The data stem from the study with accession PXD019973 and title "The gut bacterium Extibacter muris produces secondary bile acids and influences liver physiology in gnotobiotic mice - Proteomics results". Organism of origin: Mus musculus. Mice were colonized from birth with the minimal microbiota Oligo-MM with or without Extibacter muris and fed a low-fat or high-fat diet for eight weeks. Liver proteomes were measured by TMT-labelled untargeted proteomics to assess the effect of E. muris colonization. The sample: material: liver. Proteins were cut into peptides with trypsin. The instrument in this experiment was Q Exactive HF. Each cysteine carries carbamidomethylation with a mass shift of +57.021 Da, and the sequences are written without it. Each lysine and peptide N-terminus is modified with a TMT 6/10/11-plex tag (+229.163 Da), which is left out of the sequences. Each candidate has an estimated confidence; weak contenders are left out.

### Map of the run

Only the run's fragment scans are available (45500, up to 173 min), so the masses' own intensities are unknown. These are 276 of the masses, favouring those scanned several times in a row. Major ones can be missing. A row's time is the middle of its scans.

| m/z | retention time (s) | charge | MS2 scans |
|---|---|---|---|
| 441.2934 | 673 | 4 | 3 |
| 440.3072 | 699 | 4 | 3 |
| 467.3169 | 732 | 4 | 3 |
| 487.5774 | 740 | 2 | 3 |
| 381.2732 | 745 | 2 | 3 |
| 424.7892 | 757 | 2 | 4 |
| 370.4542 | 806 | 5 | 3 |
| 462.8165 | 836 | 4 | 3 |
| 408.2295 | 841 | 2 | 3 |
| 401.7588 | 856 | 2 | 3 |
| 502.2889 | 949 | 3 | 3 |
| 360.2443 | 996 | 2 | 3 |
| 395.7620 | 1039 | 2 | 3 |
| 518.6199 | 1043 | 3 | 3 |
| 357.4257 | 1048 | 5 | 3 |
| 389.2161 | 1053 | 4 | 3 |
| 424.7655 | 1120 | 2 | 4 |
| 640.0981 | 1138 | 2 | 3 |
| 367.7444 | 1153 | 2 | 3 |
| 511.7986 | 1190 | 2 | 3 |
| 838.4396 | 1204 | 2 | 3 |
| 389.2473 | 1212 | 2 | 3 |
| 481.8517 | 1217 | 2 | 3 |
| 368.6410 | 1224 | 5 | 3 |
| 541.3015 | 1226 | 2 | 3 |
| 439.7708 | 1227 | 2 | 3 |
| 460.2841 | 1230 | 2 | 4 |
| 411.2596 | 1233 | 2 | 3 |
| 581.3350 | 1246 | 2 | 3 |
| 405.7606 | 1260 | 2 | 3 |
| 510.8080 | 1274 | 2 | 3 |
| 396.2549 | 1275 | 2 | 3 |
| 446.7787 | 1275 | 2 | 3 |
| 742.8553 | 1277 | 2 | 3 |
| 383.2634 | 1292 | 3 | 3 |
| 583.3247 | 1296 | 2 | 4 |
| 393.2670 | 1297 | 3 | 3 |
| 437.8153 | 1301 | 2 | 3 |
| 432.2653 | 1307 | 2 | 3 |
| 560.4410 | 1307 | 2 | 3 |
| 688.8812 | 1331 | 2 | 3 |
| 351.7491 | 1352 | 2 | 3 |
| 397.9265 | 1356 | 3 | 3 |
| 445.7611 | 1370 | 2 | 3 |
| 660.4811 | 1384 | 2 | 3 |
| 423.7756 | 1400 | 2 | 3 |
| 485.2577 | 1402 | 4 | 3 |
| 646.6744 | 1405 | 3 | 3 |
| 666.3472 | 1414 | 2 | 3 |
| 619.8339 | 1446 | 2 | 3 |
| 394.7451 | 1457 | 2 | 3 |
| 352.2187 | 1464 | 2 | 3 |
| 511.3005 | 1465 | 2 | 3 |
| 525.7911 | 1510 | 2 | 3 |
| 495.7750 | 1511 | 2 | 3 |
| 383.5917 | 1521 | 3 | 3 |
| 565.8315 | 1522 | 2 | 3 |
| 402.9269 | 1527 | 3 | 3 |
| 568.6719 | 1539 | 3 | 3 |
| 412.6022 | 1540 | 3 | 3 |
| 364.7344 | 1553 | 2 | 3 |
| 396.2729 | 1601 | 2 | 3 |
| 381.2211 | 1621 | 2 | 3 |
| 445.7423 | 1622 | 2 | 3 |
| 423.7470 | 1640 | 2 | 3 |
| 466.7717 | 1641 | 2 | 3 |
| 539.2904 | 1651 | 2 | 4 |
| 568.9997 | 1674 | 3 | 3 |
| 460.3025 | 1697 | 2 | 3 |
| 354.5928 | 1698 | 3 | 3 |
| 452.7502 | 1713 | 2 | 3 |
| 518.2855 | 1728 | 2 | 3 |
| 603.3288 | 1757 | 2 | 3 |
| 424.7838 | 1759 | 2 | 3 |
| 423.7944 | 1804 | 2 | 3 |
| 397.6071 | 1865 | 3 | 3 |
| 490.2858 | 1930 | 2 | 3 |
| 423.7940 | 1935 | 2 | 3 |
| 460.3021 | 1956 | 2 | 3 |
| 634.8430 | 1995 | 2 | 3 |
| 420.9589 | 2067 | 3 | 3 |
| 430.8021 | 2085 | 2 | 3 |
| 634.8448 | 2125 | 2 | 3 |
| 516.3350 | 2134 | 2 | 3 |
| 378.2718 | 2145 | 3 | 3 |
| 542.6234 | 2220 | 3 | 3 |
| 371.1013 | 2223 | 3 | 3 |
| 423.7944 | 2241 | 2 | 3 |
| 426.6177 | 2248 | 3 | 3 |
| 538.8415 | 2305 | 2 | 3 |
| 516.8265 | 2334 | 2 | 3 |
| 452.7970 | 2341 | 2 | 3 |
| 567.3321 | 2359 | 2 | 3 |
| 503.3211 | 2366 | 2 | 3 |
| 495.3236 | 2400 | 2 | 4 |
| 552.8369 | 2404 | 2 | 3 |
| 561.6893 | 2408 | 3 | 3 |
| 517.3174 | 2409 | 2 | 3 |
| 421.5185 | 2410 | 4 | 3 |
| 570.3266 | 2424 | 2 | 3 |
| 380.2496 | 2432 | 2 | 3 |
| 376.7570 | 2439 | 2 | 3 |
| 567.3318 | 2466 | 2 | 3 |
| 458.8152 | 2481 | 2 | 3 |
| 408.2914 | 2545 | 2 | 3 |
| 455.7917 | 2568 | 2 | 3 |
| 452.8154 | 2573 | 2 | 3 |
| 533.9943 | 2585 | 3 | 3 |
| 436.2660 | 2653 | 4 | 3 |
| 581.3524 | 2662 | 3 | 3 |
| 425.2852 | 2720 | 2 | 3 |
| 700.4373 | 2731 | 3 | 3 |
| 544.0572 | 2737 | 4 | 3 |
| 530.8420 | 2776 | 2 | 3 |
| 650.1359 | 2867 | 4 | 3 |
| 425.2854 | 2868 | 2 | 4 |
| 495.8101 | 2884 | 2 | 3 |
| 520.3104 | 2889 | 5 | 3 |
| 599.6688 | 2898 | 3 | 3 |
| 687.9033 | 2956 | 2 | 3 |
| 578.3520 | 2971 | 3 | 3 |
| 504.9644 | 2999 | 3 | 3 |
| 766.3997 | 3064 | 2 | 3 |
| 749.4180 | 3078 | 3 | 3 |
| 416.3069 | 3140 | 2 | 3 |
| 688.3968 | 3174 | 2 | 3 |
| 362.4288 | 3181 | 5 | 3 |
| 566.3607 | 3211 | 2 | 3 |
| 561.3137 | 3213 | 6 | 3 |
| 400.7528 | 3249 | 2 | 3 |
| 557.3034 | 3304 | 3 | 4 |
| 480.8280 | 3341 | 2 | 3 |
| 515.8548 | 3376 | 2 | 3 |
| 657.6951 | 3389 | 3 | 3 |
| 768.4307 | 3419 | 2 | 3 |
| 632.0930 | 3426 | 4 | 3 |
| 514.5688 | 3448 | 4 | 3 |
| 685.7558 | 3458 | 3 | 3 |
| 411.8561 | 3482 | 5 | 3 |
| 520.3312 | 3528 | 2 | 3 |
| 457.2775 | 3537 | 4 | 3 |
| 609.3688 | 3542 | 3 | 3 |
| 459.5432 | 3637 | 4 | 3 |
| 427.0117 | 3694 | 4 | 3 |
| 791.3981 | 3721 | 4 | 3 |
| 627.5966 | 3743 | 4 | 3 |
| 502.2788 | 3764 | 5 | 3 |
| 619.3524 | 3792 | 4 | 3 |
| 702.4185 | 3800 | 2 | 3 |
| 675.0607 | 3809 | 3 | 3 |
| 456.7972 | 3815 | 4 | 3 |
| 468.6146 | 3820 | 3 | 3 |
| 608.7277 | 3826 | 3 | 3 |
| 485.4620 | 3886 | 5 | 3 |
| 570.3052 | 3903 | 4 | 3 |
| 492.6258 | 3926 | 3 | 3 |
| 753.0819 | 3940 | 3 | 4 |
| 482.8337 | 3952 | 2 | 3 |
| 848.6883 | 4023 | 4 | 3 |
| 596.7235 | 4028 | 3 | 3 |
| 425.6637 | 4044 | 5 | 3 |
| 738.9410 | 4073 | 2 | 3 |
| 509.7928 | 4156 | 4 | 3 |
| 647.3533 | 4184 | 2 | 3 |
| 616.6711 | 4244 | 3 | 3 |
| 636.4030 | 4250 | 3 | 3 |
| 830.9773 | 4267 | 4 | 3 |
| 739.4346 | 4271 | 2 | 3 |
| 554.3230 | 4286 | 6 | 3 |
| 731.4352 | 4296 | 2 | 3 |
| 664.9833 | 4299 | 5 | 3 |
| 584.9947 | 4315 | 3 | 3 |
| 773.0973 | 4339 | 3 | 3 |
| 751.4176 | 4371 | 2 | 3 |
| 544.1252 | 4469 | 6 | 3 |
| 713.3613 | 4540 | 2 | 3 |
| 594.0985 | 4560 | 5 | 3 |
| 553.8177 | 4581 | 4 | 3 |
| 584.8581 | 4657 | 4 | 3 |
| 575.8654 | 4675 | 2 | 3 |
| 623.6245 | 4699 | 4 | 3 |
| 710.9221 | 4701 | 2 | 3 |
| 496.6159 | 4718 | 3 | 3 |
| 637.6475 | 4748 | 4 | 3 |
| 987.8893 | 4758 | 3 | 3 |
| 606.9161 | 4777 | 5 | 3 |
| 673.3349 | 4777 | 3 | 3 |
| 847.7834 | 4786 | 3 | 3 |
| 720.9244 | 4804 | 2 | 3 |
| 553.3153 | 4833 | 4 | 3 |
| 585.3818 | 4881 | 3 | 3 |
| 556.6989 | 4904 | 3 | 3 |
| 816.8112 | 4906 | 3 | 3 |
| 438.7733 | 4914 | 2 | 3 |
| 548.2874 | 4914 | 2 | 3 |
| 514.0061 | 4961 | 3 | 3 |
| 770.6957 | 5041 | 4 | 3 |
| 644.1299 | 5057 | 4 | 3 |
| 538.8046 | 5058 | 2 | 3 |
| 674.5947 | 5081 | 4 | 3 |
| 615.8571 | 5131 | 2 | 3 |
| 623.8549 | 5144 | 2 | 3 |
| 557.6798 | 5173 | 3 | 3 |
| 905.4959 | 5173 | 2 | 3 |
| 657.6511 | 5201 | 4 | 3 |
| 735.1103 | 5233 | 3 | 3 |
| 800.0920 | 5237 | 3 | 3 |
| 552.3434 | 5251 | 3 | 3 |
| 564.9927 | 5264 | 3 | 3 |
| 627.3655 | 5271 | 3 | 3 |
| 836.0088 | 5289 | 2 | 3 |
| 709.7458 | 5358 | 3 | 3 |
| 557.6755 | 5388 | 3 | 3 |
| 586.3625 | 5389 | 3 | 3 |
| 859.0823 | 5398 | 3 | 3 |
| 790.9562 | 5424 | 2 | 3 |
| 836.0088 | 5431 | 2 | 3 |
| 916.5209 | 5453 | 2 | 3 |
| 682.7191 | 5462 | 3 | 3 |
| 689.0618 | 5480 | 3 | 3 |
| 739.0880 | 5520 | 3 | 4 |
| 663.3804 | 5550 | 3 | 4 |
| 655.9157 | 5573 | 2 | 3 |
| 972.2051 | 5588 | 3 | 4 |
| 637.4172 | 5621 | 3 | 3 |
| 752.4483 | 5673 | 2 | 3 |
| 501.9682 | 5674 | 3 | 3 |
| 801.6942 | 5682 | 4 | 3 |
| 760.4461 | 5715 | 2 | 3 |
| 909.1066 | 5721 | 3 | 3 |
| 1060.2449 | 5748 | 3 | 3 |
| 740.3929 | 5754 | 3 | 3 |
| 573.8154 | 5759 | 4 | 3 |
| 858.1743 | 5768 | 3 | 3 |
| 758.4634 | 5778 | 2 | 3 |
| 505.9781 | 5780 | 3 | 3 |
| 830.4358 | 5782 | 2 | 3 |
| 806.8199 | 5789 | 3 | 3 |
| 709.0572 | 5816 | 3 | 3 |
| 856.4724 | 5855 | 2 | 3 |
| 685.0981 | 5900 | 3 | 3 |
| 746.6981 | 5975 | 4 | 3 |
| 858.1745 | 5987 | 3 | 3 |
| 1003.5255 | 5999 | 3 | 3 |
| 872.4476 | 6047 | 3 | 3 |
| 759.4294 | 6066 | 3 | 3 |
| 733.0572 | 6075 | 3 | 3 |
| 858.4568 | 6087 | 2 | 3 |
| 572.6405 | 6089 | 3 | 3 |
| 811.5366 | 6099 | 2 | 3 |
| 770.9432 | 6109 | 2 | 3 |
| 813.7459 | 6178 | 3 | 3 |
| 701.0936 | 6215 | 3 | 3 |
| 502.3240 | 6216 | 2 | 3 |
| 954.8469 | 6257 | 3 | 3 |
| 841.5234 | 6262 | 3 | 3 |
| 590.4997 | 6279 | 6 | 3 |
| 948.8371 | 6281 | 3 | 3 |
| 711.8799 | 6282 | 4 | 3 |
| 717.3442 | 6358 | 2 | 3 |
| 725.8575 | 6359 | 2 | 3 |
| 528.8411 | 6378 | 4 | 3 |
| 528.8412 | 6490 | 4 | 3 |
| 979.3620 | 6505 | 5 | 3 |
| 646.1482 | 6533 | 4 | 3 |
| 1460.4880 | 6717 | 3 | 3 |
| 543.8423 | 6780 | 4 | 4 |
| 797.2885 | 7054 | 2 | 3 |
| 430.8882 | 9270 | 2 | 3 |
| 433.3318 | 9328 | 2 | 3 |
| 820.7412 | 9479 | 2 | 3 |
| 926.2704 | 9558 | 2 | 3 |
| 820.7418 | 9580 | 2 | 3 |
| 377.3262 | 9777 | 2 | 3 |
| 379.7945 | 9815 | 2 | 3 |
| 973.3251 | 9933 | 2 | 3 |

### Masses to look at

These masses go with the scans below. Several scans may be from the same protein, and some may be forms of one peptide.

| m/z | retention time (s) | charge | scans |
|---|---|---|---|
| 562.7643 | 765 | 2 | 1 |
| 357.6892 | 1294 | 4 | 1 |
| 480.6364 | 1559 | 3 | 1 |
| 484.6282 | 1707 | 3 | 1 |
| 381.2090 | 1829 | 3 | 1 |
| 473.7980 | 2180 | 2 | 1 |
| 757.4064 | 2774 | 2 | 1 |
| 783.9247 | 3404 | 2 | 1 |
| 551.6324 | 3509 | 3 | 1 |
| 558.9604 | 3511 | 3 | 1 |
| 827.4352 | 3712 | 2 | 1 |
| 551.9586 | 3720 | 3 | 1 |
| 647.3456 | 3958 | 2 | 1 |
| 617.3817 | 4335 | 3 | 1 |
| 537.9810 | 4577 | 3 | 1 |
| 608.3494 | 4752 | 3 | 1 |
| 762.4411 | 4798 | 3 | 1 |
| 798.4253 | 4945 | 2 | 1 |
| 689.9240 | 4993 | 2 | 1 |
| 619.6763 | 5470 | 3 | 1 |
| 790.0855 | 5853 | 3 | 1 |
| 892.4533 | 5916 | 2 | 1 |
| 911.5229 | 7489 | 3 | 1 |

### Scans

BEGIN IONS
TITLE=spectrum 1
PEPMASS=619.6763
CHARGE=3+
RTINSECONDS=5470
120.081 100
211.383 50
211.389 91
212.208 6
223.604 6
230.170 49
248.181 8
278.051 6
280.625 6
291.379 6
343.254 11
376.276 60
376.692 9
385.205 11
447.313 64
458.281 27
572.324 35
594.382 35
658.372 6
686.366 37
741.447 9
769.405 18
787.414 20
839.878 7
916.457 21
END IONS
Annotation:
120.08 → F immonium
447.31 → y2
376.28 → y1
230.17 → tag ion
686.37 → b4
572.32 → b3
594.38 → y3
458.28 → b2
916.46 → b6
787.41 → b5
769.41 → b5-H2O
343.25 → b1
741.45 → y4
658.37 → a4
Candidates:
1) LDNNTELSFFAK [very strong]
Protein: Isocitrate dehydrogenase [NADP] cytoplasmic (Idh1, O88844)

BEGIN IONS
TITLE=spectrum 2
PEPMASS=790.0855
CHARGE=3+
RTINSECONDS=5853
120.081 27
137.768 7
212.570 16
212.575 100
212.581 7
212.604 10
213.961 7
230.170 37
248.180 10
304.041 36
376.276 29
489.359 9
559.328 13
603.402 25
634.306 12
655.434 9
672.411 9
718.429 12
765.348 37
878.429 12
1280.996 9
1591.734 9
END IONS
Annotation:
230.17 → tag ion
765.35 → b5
376.28 → y1
603.40 → y4
878.43 → b6
634.31 → b4
718.43 → y5
489.36 → y2
Candidates:
1) EGSMMLQIDVDTVN(deam)GGLK via the M+2 peak [strong]
Protein: Methanethiol oxidase (Selenbp1, P17563)

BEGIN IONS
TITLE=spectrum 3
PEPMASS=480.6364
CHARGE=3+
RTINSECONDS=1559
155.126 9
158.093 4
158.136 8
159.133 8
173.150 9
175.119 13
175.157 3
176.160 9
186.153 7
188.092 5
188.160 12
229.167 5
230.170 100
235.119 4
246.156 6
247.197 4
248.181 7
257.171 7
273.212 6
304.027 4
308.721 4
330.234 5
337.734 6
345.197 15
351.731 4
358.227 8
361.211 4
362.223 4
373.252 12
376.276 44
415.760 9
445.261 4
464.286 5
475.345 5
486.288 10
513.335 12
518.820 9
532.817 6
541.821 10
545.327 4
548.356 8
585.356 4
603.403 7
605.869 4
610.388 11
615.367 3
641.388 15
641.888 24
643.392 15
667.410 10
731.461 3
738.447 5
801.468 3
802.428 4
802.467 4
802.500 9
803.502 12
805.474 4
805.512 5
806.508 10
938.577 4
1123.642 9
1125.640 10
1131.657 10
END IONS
Annotation:
230.17 → tag ion
376.28 → y1
345.20 → b1
513.34 → y2
610.39 → y3
667.41 → y4
415.76 → b4++
548.36 → y6++
257.17 → y2++
532.82 → b6++
738.45 → y5
464.29 → b5++
351.73 → b2++
361.21 → y5-NH3++
Candidates:
1) DKAGPHK [very strong]
Protein: Cytochrome c oxidase subunit 5A, mitochondrial (Cox5a, P12787)

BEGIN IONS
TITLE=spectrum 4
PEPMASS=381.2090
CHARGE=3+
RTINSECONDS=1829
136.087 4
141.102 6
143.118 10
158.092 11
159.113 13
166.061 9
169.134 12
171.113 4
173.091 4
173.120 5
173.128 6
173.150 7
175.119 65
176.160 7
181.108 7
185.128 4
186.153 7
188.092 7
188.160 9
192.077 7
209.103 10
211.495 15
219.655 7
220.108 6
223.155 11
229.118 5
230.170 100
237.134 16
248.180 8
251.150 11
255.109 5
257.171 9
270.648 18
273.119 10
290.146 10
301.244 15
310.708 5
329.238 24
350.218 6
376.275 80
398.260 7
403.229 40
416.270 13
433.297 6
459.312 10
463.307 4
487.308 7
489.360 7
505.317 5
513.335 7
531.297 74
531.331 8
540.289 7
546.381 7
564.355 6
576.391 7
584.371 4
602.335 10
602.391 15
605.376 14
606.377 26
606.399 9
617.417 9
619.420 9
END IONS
Annotation:
230.17 → tag ion
531.30 → b3
175.12 → y1
403.23 → y3
329.24 → b1
270.65 → y4++
301.24 → a1
416.27 → b2
158.09 → y1-NH3
290.15 → y2
602.34 → b4
273.12 → y2-NH3
398.26 → b2-H2O
540.29 → y4
Candidates:
1) VSDAHLDR [very strong]
Protein: Histidine-rich glycoprotein (Hrg, Q9ESB3)

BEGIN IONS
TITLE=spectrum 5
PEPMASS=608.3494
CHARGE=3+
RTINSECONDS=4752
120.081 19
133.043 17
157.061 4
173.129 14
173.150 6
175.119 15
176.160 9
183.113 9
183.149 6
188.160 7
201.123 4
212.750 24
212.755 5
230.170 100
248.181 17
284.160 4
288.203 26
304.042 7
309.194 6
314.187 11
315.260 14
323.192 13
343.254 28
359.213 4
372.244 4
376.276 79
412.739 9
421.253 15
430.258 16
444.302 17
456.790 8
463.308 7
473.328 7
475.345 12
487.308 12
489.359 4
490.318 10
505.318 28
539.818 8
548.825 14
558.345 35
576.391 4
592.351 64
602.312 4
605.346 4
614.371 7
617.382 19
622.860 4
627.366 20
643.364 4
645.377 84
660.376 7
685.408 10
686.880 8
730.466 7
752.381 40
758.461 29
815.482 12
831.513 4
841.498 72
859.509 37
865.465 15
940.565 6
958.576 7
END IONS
Annotation:
230.17 → tag ion
645.38 → b4
376.28 → y1
841.50 → b6-H2O
592.35 → y3
752.38 → y4
859.51 → b6
558.35 → b3
758.46 → b5
343.25 → b1
505.32 → y2
627.37 → b4-H2O
617.38 → a4
133.04 → C(cam) immonium
444.30 → b2
865.47 → y5
173.13 → internal SL-CO
315.26 → a1
487.31 → y2-H2O
183.11 → internal SL-H2O
730.47 → a5
958.58 → b7
940.57 → b7-H2O
201.12 → internal SL
831.51 → a6
Candidates:
1) ITNSLTVLCSEK [very strong]
Protein: Eukaryotic translation initiation factor 3 subunit J-A (Eif3j1, Q3UGC7) (or a close relative)

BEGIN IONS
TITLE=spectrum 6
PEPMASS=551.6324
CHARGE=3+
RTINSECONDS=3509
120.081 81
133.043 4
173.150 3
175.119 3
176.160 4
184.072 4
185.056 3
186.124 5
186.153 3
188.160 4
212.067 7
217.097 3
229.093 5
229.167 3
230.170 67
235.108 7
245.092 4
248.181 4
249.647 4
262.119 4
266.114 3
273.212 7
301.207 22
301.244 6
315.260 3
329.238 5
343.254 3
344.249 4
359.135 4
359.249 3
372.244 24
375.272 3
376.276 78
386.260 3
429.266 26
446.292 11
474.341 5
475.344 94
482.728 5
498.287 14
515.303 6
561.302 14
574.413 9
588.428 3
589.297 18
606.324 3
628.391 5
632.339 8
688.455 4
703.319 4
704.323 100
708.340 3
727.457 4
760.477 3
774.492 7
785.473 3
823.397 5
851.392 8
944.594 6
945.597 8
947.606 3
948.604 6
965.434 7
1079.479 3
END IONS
Annotation:
704.32 → b5
475.34 → y2
120.08 → F immonium
376.28 → y1
230.17 → tag ion
429.27 → b3
372.24 → b2
301.21 → b1
589.30 → b4
561.30 → a4
574.41 → y3
851.39 → b6
273.21 → a1
965.43 → b7
229.09 → internal NN
823.40 → a6
344.25 → a2
262.12 → internal FN
133.04 → C(cam) immonium
688.46 → y4
1079.48 → b8
785.47 → y5-NH3
359.25 → y1-NH3
Candidates:
1) AAGCDFNNVVK [very strong]
Protein: 2-iminobutanoate/2-iminopropanoate deaminase (Rida, P52760)

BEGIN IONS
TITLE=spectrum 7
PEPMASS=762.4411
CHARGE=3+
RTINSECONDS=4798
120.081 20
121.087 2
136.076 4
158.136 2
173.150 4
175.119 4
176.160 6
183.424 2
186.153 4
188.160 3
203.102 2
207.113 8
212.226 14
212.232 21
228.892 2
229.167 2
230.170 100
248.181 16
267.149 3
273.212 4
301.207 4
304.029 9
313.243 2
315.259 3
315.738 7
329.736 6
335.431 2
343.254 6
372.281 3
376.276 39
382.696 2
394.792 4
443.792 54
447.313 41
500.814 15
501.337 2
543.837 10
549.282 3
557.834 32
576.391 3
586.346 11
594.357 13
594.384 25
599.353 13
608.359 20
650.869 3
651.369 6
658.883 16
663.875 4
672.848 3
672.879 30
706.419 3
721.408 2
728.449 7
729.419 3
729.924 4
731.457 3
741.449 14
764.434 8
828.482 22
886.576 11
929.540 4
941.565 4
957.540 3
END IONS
Against scan 1, this peptide measures about 428.29 Da heavier. Recurring here: scan 1's y1, y2, y3 and y4. Shifted by that mass: that scan's b2 to 886.58 (b4 here).
Annotation:
230.17 → tag ion
443.79 → b4++
447.31 → y2
376.28 → y1
557.83 → b6++
672.88 → b8++
594.38 → y3
828.48 → y5
120.08 → F immonium
608.36 → b7++
500.81 → b5++
741.45 → y4
599.35 → b7-H2O++
886.58 → b4
329.74 → b2++
301.21 → b1
941.57 → y6
663.88 → b8-H2O++
729.92 → b9++ isotope
273.21 → a1
729.42 → b9++
Candidates:
1) AKLDNNTELSFFAK [very strong]
Protein: Isocitrate dehydrogenase [NADP] cytoplasmic (Idh1, O88844)

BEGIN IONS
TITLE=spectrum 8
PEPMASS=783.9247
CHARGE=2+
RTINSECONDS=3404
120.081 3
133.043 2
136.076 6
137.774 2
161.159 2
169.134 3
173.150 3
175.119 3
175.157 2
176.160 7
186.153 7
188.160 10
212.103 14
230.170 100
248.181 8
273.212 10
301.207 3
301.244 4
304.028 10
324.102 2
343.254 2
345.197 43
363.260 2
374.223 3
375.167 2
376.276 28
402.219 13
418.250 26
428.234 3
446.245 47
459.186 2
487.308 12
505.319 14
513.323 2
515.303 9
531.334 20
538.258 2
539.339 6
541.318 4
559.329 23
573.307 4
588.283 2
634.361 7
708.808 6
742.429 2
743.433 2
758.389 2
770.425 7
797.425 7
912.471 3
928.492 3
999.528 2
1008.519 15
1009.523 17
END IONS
Annotation:
230.17 → tag ion
446.25 → b2
345.20 → b1
376.28 → y1
418.25 → a2
559.33 → b3
531.33 → a3
1009.52 → y6 isotope
1008.52 → y6
212.10 → internal PN
505.32 → y2
487.31 → y2-H2O
770.43 → b5
634.36 → y3
797.43 → y4
136.08 → Y immonium
541.32 → b3-H2O
428.23 → b2-H2O
375.17 → internal PNY
742.43 → a5
Candidates:
1) DTLPNYEEK [very strong]
Protein: Acireductone dioxygenase (Adi1, Q99JT9)

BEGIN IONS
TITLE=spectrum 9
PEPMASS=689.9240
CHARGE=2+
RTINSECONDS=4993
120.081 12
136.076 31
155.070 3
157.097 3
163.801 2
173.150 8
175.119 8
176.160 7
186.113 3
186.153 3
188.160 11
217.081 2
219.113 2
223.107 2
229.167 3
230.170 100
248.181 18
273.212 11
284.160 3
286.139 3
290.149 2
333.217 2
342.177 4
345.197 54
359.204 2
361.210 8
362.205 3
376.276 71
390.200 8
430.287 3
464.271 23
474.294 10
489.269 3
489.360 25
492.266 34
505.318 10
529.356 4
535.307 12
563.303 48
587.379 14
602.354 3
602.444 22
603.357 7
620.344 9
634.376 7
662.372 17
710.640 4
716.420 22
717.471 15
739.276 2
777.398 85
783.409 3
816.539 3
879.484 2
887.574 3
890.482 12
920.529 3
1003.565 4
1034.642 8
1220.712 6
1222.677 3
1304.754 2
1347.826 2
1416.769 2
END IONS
Annotation:
230.17 → tag ion
777.40 → b5
376.28 → y1
345.20 → b1
563.30 → b3
492.27 → b2
489.36 → y2
464.27 → a2
602.44 → y3
662.37 → b4
717.47 → y4
890.48 → b6
535.31 → a3
120.08 → F immonium
1034.64 → y7
634.38 → a4
1003.57 → b7
816.54 → y5
286.14 → internal AVD
887.57 → y6
219.11 → internal FA
Candidates:
1) DFAVDIIK [very strong]
Protein: Inorganic pyrophosphatase (Ppa1, Q9D819)

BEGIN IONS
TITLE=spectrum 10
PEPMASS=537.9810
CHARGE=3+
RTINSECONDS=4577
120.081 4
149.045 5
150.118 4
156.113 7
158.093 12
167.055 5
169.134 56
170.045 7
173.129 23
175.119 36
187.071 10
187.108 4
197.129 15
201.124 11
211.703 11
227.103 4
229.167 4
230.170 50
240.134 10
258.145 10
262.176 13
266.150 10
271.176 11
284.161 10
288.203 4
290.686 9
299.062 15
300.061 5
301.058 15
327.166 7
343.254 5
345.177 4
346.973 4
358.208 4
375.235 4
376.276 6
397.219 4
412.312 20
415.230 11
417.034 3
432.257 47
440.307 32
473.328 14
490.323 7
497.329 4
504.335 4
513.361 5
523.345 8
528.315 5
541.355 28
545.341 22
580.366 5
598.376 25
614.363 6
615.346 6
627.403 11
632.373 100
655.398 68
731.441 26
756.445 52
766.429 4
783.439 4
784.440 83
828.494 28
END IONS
Annotation:
632.37 → y6
784.44 → b6
655.40 → b5
169.13 → internal PV-CO
756.45 → a6
230.17 → tag ion
432.26 → y4
175.12 → y1
440.31 → b2
541.36 → b3
828.49 → y8
731.44 → y7
598.38 → b4
173.13 → internal SL-CO
545.34 → y5
412.31 → a2
197.13 → internal PV
158.09 → y1-NH3
415.23 → y4-NH3
271.18 → y2-NH3
627.40 → a5
201.12 → internal SL
266.15 → internal PVS-H2O
240.13 → internal SLG-H2O
284.16 → internal PVS
187.07 → internal GE
258.15 → internal SLG
523.35 → b3-H2O
614.36 → y6-H2O
615.35 → y6-NH3
580.37 → b4-H2O
528.32 → y5-NH3
513.36 → a3
375.24 → y3
358.21 → y3-NH3
227.10 → internal EP
766.43 → b6-H2O
288.20 → y2
187.11 → internal VS
345.18 → internal SLGS
Candidates:
1) PLTGGEPVSLGSLR [very strong]
Protein: Glutathione peroxidase 1 (Gpx1, P11352)

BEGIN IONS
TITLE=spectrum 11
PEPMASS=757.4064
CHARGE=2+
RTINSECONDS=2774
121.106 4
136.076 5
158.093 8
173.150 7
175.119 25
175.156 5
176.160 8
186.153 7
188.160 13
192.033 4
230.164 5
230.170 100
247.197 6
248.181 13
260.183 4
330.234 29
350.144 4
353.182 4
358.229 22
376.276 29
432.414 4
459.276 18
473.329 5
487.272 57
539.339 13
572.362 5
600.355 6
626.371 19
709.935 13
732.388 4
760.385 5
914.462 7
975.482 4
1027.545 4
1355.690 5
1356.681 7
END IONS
Annotation:
230.17 → tag ion
487.27 → b2
376.28 → y1
330.23 → a1
358.23 → b1
626.37 → y3
459.28 → a2
539.34 → y2
914.46 → y5
600.36 → b3
136.08 → Y immonium
572.36 → a3
760.39 → b4
1027.55 → y6
975.48 → b6
732.39 → a4
Candidates:
1) QEICQSYK [very strong]
Protein: a variant or close relative of Annexin A6 (Anxa6, P14824)

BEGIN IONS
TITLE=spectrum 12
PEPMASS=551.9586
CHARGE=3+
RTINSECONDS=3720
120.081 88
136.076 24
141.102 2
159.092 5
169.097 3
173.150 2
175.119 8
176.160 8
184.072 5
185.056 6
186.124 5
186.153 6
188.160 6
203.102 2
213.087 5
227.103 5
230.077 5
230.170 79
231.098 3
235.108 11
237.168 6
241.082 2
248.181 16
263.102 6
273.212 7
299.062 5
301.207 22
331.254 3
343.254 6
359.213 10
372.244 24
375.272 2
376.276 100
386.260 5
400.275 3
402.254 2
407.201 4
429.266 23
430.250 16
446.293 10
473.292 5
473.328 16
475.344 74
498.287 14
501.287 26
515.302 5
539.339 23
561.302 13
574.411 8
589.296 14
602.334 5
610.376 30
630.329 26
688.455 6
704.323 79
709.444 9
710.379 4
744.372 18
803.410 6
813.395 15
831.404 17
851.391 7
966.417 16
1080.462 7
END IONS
Against scan 6, this peptide measures about 0.98 Da heavier. Recurring here: that scan's b3, b4, b5, b6, y1, y2, y3 and y4. Moved by the same mass: that scan's b7 to 966.42, b8 to 1080.46.
Annotation:
376.28 → y1
120.08 → F immonium
230.17 → tag ion
704.32 → b5
475.34 → y2
372.24 → b2
429.27 → b3
301.21 → b1
966.42 → b7
589.30 → b4
561.30 → a4
235.11 → internal DF-CO
574.41 → y3
851.39 → b6
273.21 → a1
1080.46 → b8
688.46 → y4
263.10 → internal DF
230.08 → internal N(deam)N
Candidates:
1) AAGCDFN(deam)NVVK [very strong]
Protein: 2-iminobutanoate/2-iminopropanoate deaminase (Rida, P52760)

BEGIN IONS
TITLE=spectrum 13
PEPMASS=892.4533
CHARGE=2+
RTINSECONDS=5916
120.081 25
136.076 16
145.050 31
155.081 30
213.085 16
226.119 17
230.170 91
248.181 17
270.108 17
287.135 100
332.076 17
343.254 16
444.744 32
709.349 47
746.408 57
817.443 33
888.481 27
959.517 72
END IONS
Annotation:
287.14 → y3
230.17 → tag ion
959.52 → b9
746.41 → b6
817.44 → b7
155.08 → internal PG
888.48 → b8
120.08 → F immonium
270.11 → y3-NH3
343.25 → b1
136.08 → Y immonium
Candidates:
1) IGTGMGAAAVFEYPGN [strong]
Protein: 3-ketoacyl-CoA thiolase B, peroxisomal (Acaa1b, Q8VCH0) (or a close relative)

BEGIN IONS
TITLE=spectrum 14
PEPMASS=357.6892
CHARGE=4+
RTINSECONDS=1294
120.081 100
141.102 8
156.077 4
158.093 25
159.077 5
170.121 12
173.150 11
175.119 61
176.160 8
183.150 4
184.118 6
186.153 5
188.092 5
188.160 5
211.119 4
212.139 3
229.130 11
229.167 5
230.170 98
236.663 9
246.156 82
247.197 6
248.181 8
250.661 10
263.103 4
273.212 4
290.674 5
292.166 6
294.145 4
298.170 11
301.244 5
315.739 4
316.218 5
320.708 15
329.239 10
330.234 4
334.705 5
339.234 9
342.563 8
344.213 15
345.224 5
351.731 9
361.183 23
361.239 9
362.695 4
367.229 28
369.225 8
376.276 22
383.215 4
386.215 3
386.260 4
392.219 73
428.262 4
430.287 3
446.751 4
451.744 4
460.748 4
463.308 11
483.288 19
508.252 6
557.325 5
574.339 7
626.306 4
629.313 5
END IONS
Annotation:
120.08 → F immonium
230.17 → tag ion
246.16 → y2
392.22 → b5++
175.12 → y1
158.09 → y1-NH3
361.18 → y3
483.29 → b2-NH3
344.21 → b1
229.13 → y2-NH3
250.66 → b2++
508.25 → y4
290.67 → b3-NH3++
334.71 → b4++
316.22 → a1
263.10 → internal FD
451.74 → b6-H2O++
383.22 → b5-H2O++
460.75 → b6++
Candidates:
1) NRPADHFDAR [very strong]
Protein: Acireductone dioxygenase (Adi1, Q99JT9)

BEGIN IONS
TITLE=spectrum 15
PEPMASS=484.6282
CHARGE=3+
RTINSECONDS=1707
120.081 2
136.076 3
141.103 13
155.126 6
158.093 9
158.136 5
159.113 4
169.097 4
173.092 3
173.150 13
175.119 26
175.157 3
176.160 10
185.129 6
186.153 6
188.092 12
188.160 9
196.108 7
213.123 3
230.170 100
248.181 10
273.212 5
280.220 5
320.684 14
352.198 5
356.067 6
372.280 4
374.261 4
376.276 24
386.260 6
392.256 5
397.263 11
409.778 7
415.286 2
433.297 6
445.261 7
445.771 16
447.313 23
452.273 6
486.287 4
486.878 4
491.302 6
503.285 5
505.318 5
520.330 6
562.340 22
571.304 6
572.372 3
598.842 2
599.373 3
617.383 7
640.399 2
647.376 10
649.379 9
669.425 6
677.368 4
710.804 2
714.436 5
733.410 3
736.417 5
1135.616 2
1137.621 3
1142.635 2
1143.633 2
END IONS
Annotation:
230.17 → tag ion
376.28 → y1
447.31 → y2
562.34 → y3
445.77 → b4++
503.29 → b5++
677.37 → y4
Candidates:
1) KTSN(deam)DAK [very strong]
Protein: Protein disulfide-isomerase A4 (Pdia4, P08003)

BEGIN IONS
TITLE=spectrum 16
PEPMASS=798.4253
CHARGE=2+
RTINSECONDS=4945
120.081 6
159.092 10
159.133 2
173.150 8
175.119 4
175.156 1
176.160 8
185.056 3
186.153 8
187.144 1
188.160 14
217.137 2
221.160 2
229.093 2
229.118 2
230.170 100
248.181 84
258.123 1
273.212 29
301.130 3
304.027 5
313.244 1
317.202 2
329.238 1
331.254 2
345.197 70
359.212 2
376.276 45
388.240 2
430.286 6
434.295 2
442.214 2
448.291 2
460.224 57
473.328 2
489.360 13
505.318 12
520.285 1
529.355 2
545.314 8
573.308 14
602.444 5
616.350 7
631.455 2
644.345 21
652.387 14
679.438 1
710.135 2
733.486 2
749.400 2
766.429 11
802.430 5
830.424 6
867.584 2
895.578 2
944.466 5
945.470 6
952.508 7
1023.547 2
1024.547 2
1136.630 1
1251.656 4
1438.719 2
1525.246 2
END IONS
Annotation:
230.17 → tag ion
345.20 → b1
460.22 → b2
376.28 → y1
644.35 → b4
573.31 → b3
652.39 → y3
505.32 → y2
766.43 → y4
159.09 → W immonium
545.31 → a3
616.35 → a4
952.51 → y5
945.47 → b6 isotope
120.08 → F immonium
830.42 → b5
802.43 → a5
944.47 → b6
1251.66 → y8
301.13 → internal WN
749.40 → y4-NH3
1024.55 → y6 isotope
317.20 → a1
1023.55 → y6
229.12 → internal DI
442.21 → b2-H2O
1136.63 → y7
258.12 → internal AW
Candidates:
1) N(deam)DIAWNFEK [very strong]
Protein: Glutathione peroxidase 1 (Gpx1, P11352)

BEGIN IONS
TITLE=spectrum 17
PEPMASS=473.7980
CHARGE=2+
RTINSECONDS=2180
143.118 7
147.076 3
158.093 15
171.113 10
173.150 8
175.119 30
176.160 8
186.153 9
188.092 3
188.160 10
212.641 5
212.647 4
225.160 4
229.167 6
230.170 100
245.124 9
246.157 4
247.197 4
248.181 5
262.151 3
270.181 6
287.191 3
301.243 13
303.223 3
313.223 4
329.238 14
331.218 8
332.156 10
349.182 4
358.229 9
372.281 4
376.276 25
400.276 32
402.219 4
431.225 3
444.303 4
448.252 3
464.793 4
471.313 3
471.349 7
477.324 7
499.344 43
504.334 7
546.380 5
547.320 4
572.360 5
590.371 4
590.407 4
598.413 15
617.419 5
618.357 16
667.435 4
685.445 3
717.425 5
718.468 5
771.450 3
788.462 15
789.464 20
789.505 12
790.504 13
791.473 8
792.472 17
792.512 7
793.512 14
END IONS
Annotation:
230.17 → tag ion
499.34 → b3
400.28 → b2
175.12 → y1
618.36 → y6
598.41 → b4
158.09 → y1-NH3
329.24 → b1
301.24 → a1
332.16 → y3-NH3
245.12 → y2-NH3
471.35 → a3
270.18 → internal AVV
349.18 → y3
372.28 → a2
547.32 → y5
464.79 → parent-H2O++
667.44 → b5-H2O
431.23 → y4-NH3
685.45 → b5
262.15 → y2
448.25 → y4
Candidates:
1) VAVVSSR [very strong]
Protein: BolA-like protein 1 (Bola1, Q9D8S9)

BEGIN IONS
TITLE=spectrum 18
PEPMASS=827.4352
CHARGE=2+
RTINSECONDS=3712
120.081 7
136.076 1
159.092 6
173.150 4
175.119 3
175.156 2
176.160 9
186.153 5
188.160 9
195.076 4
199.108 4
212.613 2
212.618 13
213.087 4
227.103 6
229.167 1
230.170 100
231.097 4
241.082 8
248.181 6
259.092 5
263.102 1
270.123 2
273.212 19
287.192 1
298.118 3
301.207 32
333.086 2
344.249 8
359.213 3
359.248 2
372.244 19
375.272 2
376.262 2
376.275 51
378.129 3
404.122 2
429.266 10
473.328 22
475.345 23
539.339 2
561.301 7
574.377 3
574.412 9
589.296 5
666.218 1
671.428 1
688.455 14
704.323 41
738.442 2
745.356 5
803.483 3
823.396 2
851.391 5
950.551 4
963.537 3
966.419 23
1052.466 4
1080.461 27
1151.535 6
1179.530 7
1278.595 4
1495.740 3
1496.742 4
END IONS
Same neutral mass as scan 12, in a different charge state and at about the same time. Shared peaks include that scan's b5, b6, b7, b8, y1, y2, y3 and y4.
Annotation:
230.17 → tag ion
376.28 → y1
704.32 → b5
301.21 → b1
1080.46 → b8
966.42 → b7
475.35 → y2
372.24 → b2
273.21 → a1
688.46 → y4
429.27 → b3
574.41 → y3
344.25 → a2
1179.53 → b9
120.08 → F immonium
561.30 → a4
1151.54 → a9
851.39 → b6
589.30 → b4
950.55 → y6
1278.60 → b10
1052.47 → a8
803.48 → y5
378.13 → internal DFN(deam)
333.09 → internal GCD
823.40 → a6
359.25 → y1-NH3
404.12 → internal AGCD
263.10 → internal DF
671.43 → y4-NH3
Candidates:
1) AAGCDFN(deam)NVVK [very strong]
Protein: 2-iminobutanoate/2-iminopropanoate deaminase (Rida, P52760)

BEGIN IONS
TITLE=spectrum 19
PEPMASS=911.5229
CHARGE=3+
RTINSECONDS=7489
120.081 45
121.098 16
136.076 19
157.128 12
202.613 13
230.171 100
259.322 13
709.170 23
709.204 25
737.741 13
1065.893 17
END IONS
Annotation: -
Candidates: no peptide assigned

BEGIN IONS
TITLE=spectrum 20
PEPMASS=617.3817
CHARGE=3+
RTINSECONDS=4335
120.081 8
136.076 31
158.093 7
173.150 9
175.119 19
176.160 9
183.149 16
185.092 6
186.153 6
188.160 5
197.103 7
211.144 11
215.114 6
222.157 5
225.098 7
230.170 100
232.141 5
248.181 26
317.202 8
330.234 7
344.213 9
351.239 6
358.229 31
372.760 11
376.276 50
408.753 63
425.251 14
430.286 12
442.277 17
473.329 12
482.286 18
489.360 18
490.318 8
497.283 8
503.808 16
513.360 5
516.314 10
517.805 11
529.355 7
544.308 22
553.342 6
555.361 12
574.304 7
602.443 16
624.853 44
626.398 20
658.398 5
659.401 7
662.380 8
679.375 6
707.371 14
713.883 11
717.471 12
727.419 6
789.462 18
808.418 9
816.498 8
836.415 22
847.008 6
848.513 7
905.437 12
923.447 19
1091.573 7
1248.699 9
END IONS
Relative to scan 9, this peptide measures about 471.29 Da heavier. Shared peaks include scan 9's y1, y2, y3 and y4. Moved by the same mass: that scan's b1 to 816.50 (b3 here), b5 to 1248.70 (b7 here).
Annotation:
230.17 → tag ion
408.75 → b3++
376.28 → y1
624.85 → b7++
482.29 → b4++
489.36 → y2
602.44 → y3
717.47 → y4
517.81 → b5++
1248.70 → b7
344.21 → b1
120.08 → F immonium
816.50 → b3
351.24 → b2++
Candidates:
1) NKDFAVDIIK [very strong]
Protein: Inorganic pyrophosphatase (Ppa1, Q9D819)

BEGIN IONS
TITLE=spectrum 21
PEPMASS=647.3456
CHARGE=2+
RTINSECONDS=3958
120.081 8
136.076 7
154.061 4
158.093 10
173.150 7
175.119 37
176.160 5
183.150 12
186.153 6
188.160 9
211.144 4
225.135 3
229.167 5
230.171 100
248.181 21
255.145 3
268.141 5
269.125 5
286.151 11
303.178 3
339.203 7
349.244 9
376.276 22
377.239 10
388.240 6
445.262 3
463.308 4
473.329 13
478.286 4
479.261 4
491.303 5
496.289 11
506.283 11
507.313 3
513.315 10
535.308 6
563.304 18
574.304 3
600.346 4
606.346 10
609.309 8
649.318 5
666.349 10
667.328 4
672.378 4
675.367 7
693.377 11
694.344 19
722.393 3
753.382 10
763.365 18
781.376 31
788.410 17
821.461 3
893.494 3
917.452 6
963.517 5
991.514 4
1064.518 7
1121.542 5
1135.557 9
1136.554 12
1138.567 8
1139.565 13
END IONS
Annotation:
230.17 → tag ion
175.12 → y1
781.38 → b5
694.34 → b4
563.30 → b3
763.37 → b5-H2O
788.41 → y7
496.29 → y4-NH3
506.28 → b2
286.15 → y2-NH3
666.35 → a4
513.32 → y4
377.24 → b1
158.09 → y1-NH3
753.38 → a5
349.24 → a1
120.08 → F immonium
339.20 → internal PLQ
535.31 → a3
917.45 → y8
963.52 → a7
991.51 → b7
478.29 → a2
600.35 → y5
303.18 → y2
Candidates:
1) FEGMSPLQR [very strong]
Protein: BolA-like protein 1 (Bola1, Q9D8S9)

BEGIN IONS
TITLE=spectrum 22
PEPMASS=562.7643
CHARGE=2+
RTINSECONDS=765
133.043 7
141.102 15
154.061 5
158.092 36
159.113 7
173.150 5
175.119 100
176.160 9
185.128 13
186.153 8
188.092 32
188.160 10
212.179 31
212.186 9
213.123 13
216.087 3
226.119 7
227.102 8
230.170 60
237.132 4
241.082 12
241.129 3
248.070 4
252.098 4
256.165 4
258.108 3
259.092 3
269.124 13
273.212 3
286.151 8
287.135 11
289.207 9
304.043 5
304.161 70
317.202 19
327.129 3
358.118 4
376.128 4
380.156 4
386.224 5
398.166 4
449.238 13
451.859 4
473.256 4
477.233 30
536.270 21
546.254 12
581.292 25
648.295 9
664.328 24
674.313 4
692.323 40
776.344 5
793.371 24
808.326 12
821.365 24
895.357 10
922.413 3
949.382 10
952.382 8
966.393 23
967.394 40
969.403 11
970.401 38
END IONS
Annotation:
175.12 → y1
304.16 → y2
230.17 → tag ion
692.32 → b4
158.09 → y1-NH3
477.23 → b2
664.33 → a4
821.37 → b5
793.37 → a5
536.27 → a3
317.20 → b1
449.24 → a2
241.08 → internal EE-H2O
808.33 → y6
546.25 → b3-H2O
287.14 → y2-NH3
648.30 → y5
289.21 → a1
286.15 → y2-H2O
133.04 → C(cam) immonium
674.31 → b4-H2O
376.13 → internal CSQ
248.07 → internal CS
358.12 → internal CSQ-H2O
259.09 → internal EE
258.11 → internal QE
Candidates:
1) SCSQEER [strong]
Protein: Phosphomannomutase 2 (Pmm2, Q9Z2M7)

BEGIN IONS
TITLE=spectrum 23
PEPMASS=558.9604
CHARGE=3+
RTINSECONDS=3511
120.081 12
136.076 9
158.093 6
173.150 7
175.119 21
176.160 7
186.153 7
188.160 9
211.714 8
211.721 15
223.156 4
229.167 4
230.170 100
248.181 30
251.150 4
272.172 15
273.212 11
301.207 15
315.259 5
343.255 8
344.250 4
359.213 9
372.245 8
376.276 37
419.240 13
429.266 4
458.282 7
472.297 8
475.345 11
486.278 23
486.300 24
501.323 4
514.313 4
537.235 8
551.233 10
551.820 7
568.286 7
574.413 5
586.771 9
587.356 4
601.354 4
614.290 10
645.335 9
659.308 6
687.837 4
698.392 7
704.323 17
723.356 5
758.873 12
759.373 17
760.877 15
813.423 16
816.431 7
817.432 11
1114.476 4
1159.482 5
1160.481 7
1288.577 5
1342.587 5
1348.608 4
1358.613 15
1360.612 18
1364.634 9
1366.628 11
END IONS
Annotation: -
Candidates: none found

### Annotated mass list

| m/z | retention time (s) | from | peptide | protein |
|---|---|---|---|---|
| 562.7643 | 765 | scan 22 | SCSQEER | Pmm2 |
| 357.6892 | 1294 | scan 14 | NRPADHFDAR | Adi1 |
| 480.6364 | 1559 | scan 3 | DKAGPHK | Cox5a |
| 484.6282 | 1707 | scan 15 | KTSN(deam)DAK | Pdia4 |
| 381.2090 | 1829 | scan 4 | VSDAHLDR | Hrg |
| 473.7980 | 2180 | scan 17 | VAVVSSR | Bola1 |
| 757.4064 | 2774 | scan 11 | QEICQSYK | a variant or close relative of Anxa6 |
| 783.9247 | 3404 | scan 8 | DTLPNYEEK | Adi1 |
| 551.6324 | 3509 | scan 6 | AAGCDFNNVVK | Rida |
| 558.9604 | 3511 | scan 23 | unlabelled | - |
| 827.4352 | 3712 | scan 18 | AAGCDFN(deam)NVVK | Rida |
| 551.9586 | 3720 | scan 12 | AAGCDFN(deam)NVVK | Rida |
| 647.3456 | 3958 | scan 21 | FEGMSPLQR | Bola1 |
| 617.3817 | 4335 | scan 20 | NKDFAVDIIK | Ppa1 |
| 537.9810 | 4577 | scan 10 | PLTGGEPVSLGSLR | Gpx1 |
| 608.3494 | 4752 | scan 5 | ITNSLTVLCSEK | Eif3j1 (or a close relative) |
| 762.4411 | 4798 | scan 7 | AKLDNNTELSFFAK | Idh1 |
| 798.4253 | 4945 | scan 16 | N(deam)DIAWNFEK | Gpx1 |
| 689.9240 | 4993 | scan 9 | DFAVDIIK | Ppa1 |
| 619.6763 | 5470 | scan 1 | LDNNTELSFFAK | Idh1 |
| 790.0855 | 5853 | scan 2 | EGSMMLQIDVDTVN(deam)GGLK via the M+2 peak | Selenbp1 |
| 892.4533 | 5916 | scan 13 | IGTGMGAAAVFEYPGN | Acaa1b (or a close relative) |
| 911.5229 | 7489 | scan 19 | unlabelled | - |

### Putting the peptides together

- Scans 1 and 7: 2 peptides of Isocitrate dehydrogenase [NADP] cytoplasmic (Idh1, O88844). These scans cover residues 344-357 of its 414 residues.
- Scans 8 and 14: 2 peptides of Acireductone dioxygenase (Adi1, Q99JT9). These scans cover residues 72-80 and 159-168 of its 179 residues.
- Scans 9 and 20: 2 peptides of Inorganic pyrophosphatase (Ppa1, Q9D819). These scans cover residues 212-221 of its 289 residues.
- Scans 10 and 16: 2 peptides of Glutathione peroxidase 1 (Gpx1, P11352). These scans cover residues 21-34 and 156-164 of its 201 residues.
- Scans 17 and 21: 2 peptides of BolA-like protein 1 (Bola1, Q9D8S9). These scans cover residues 70-85 of its 137 residues.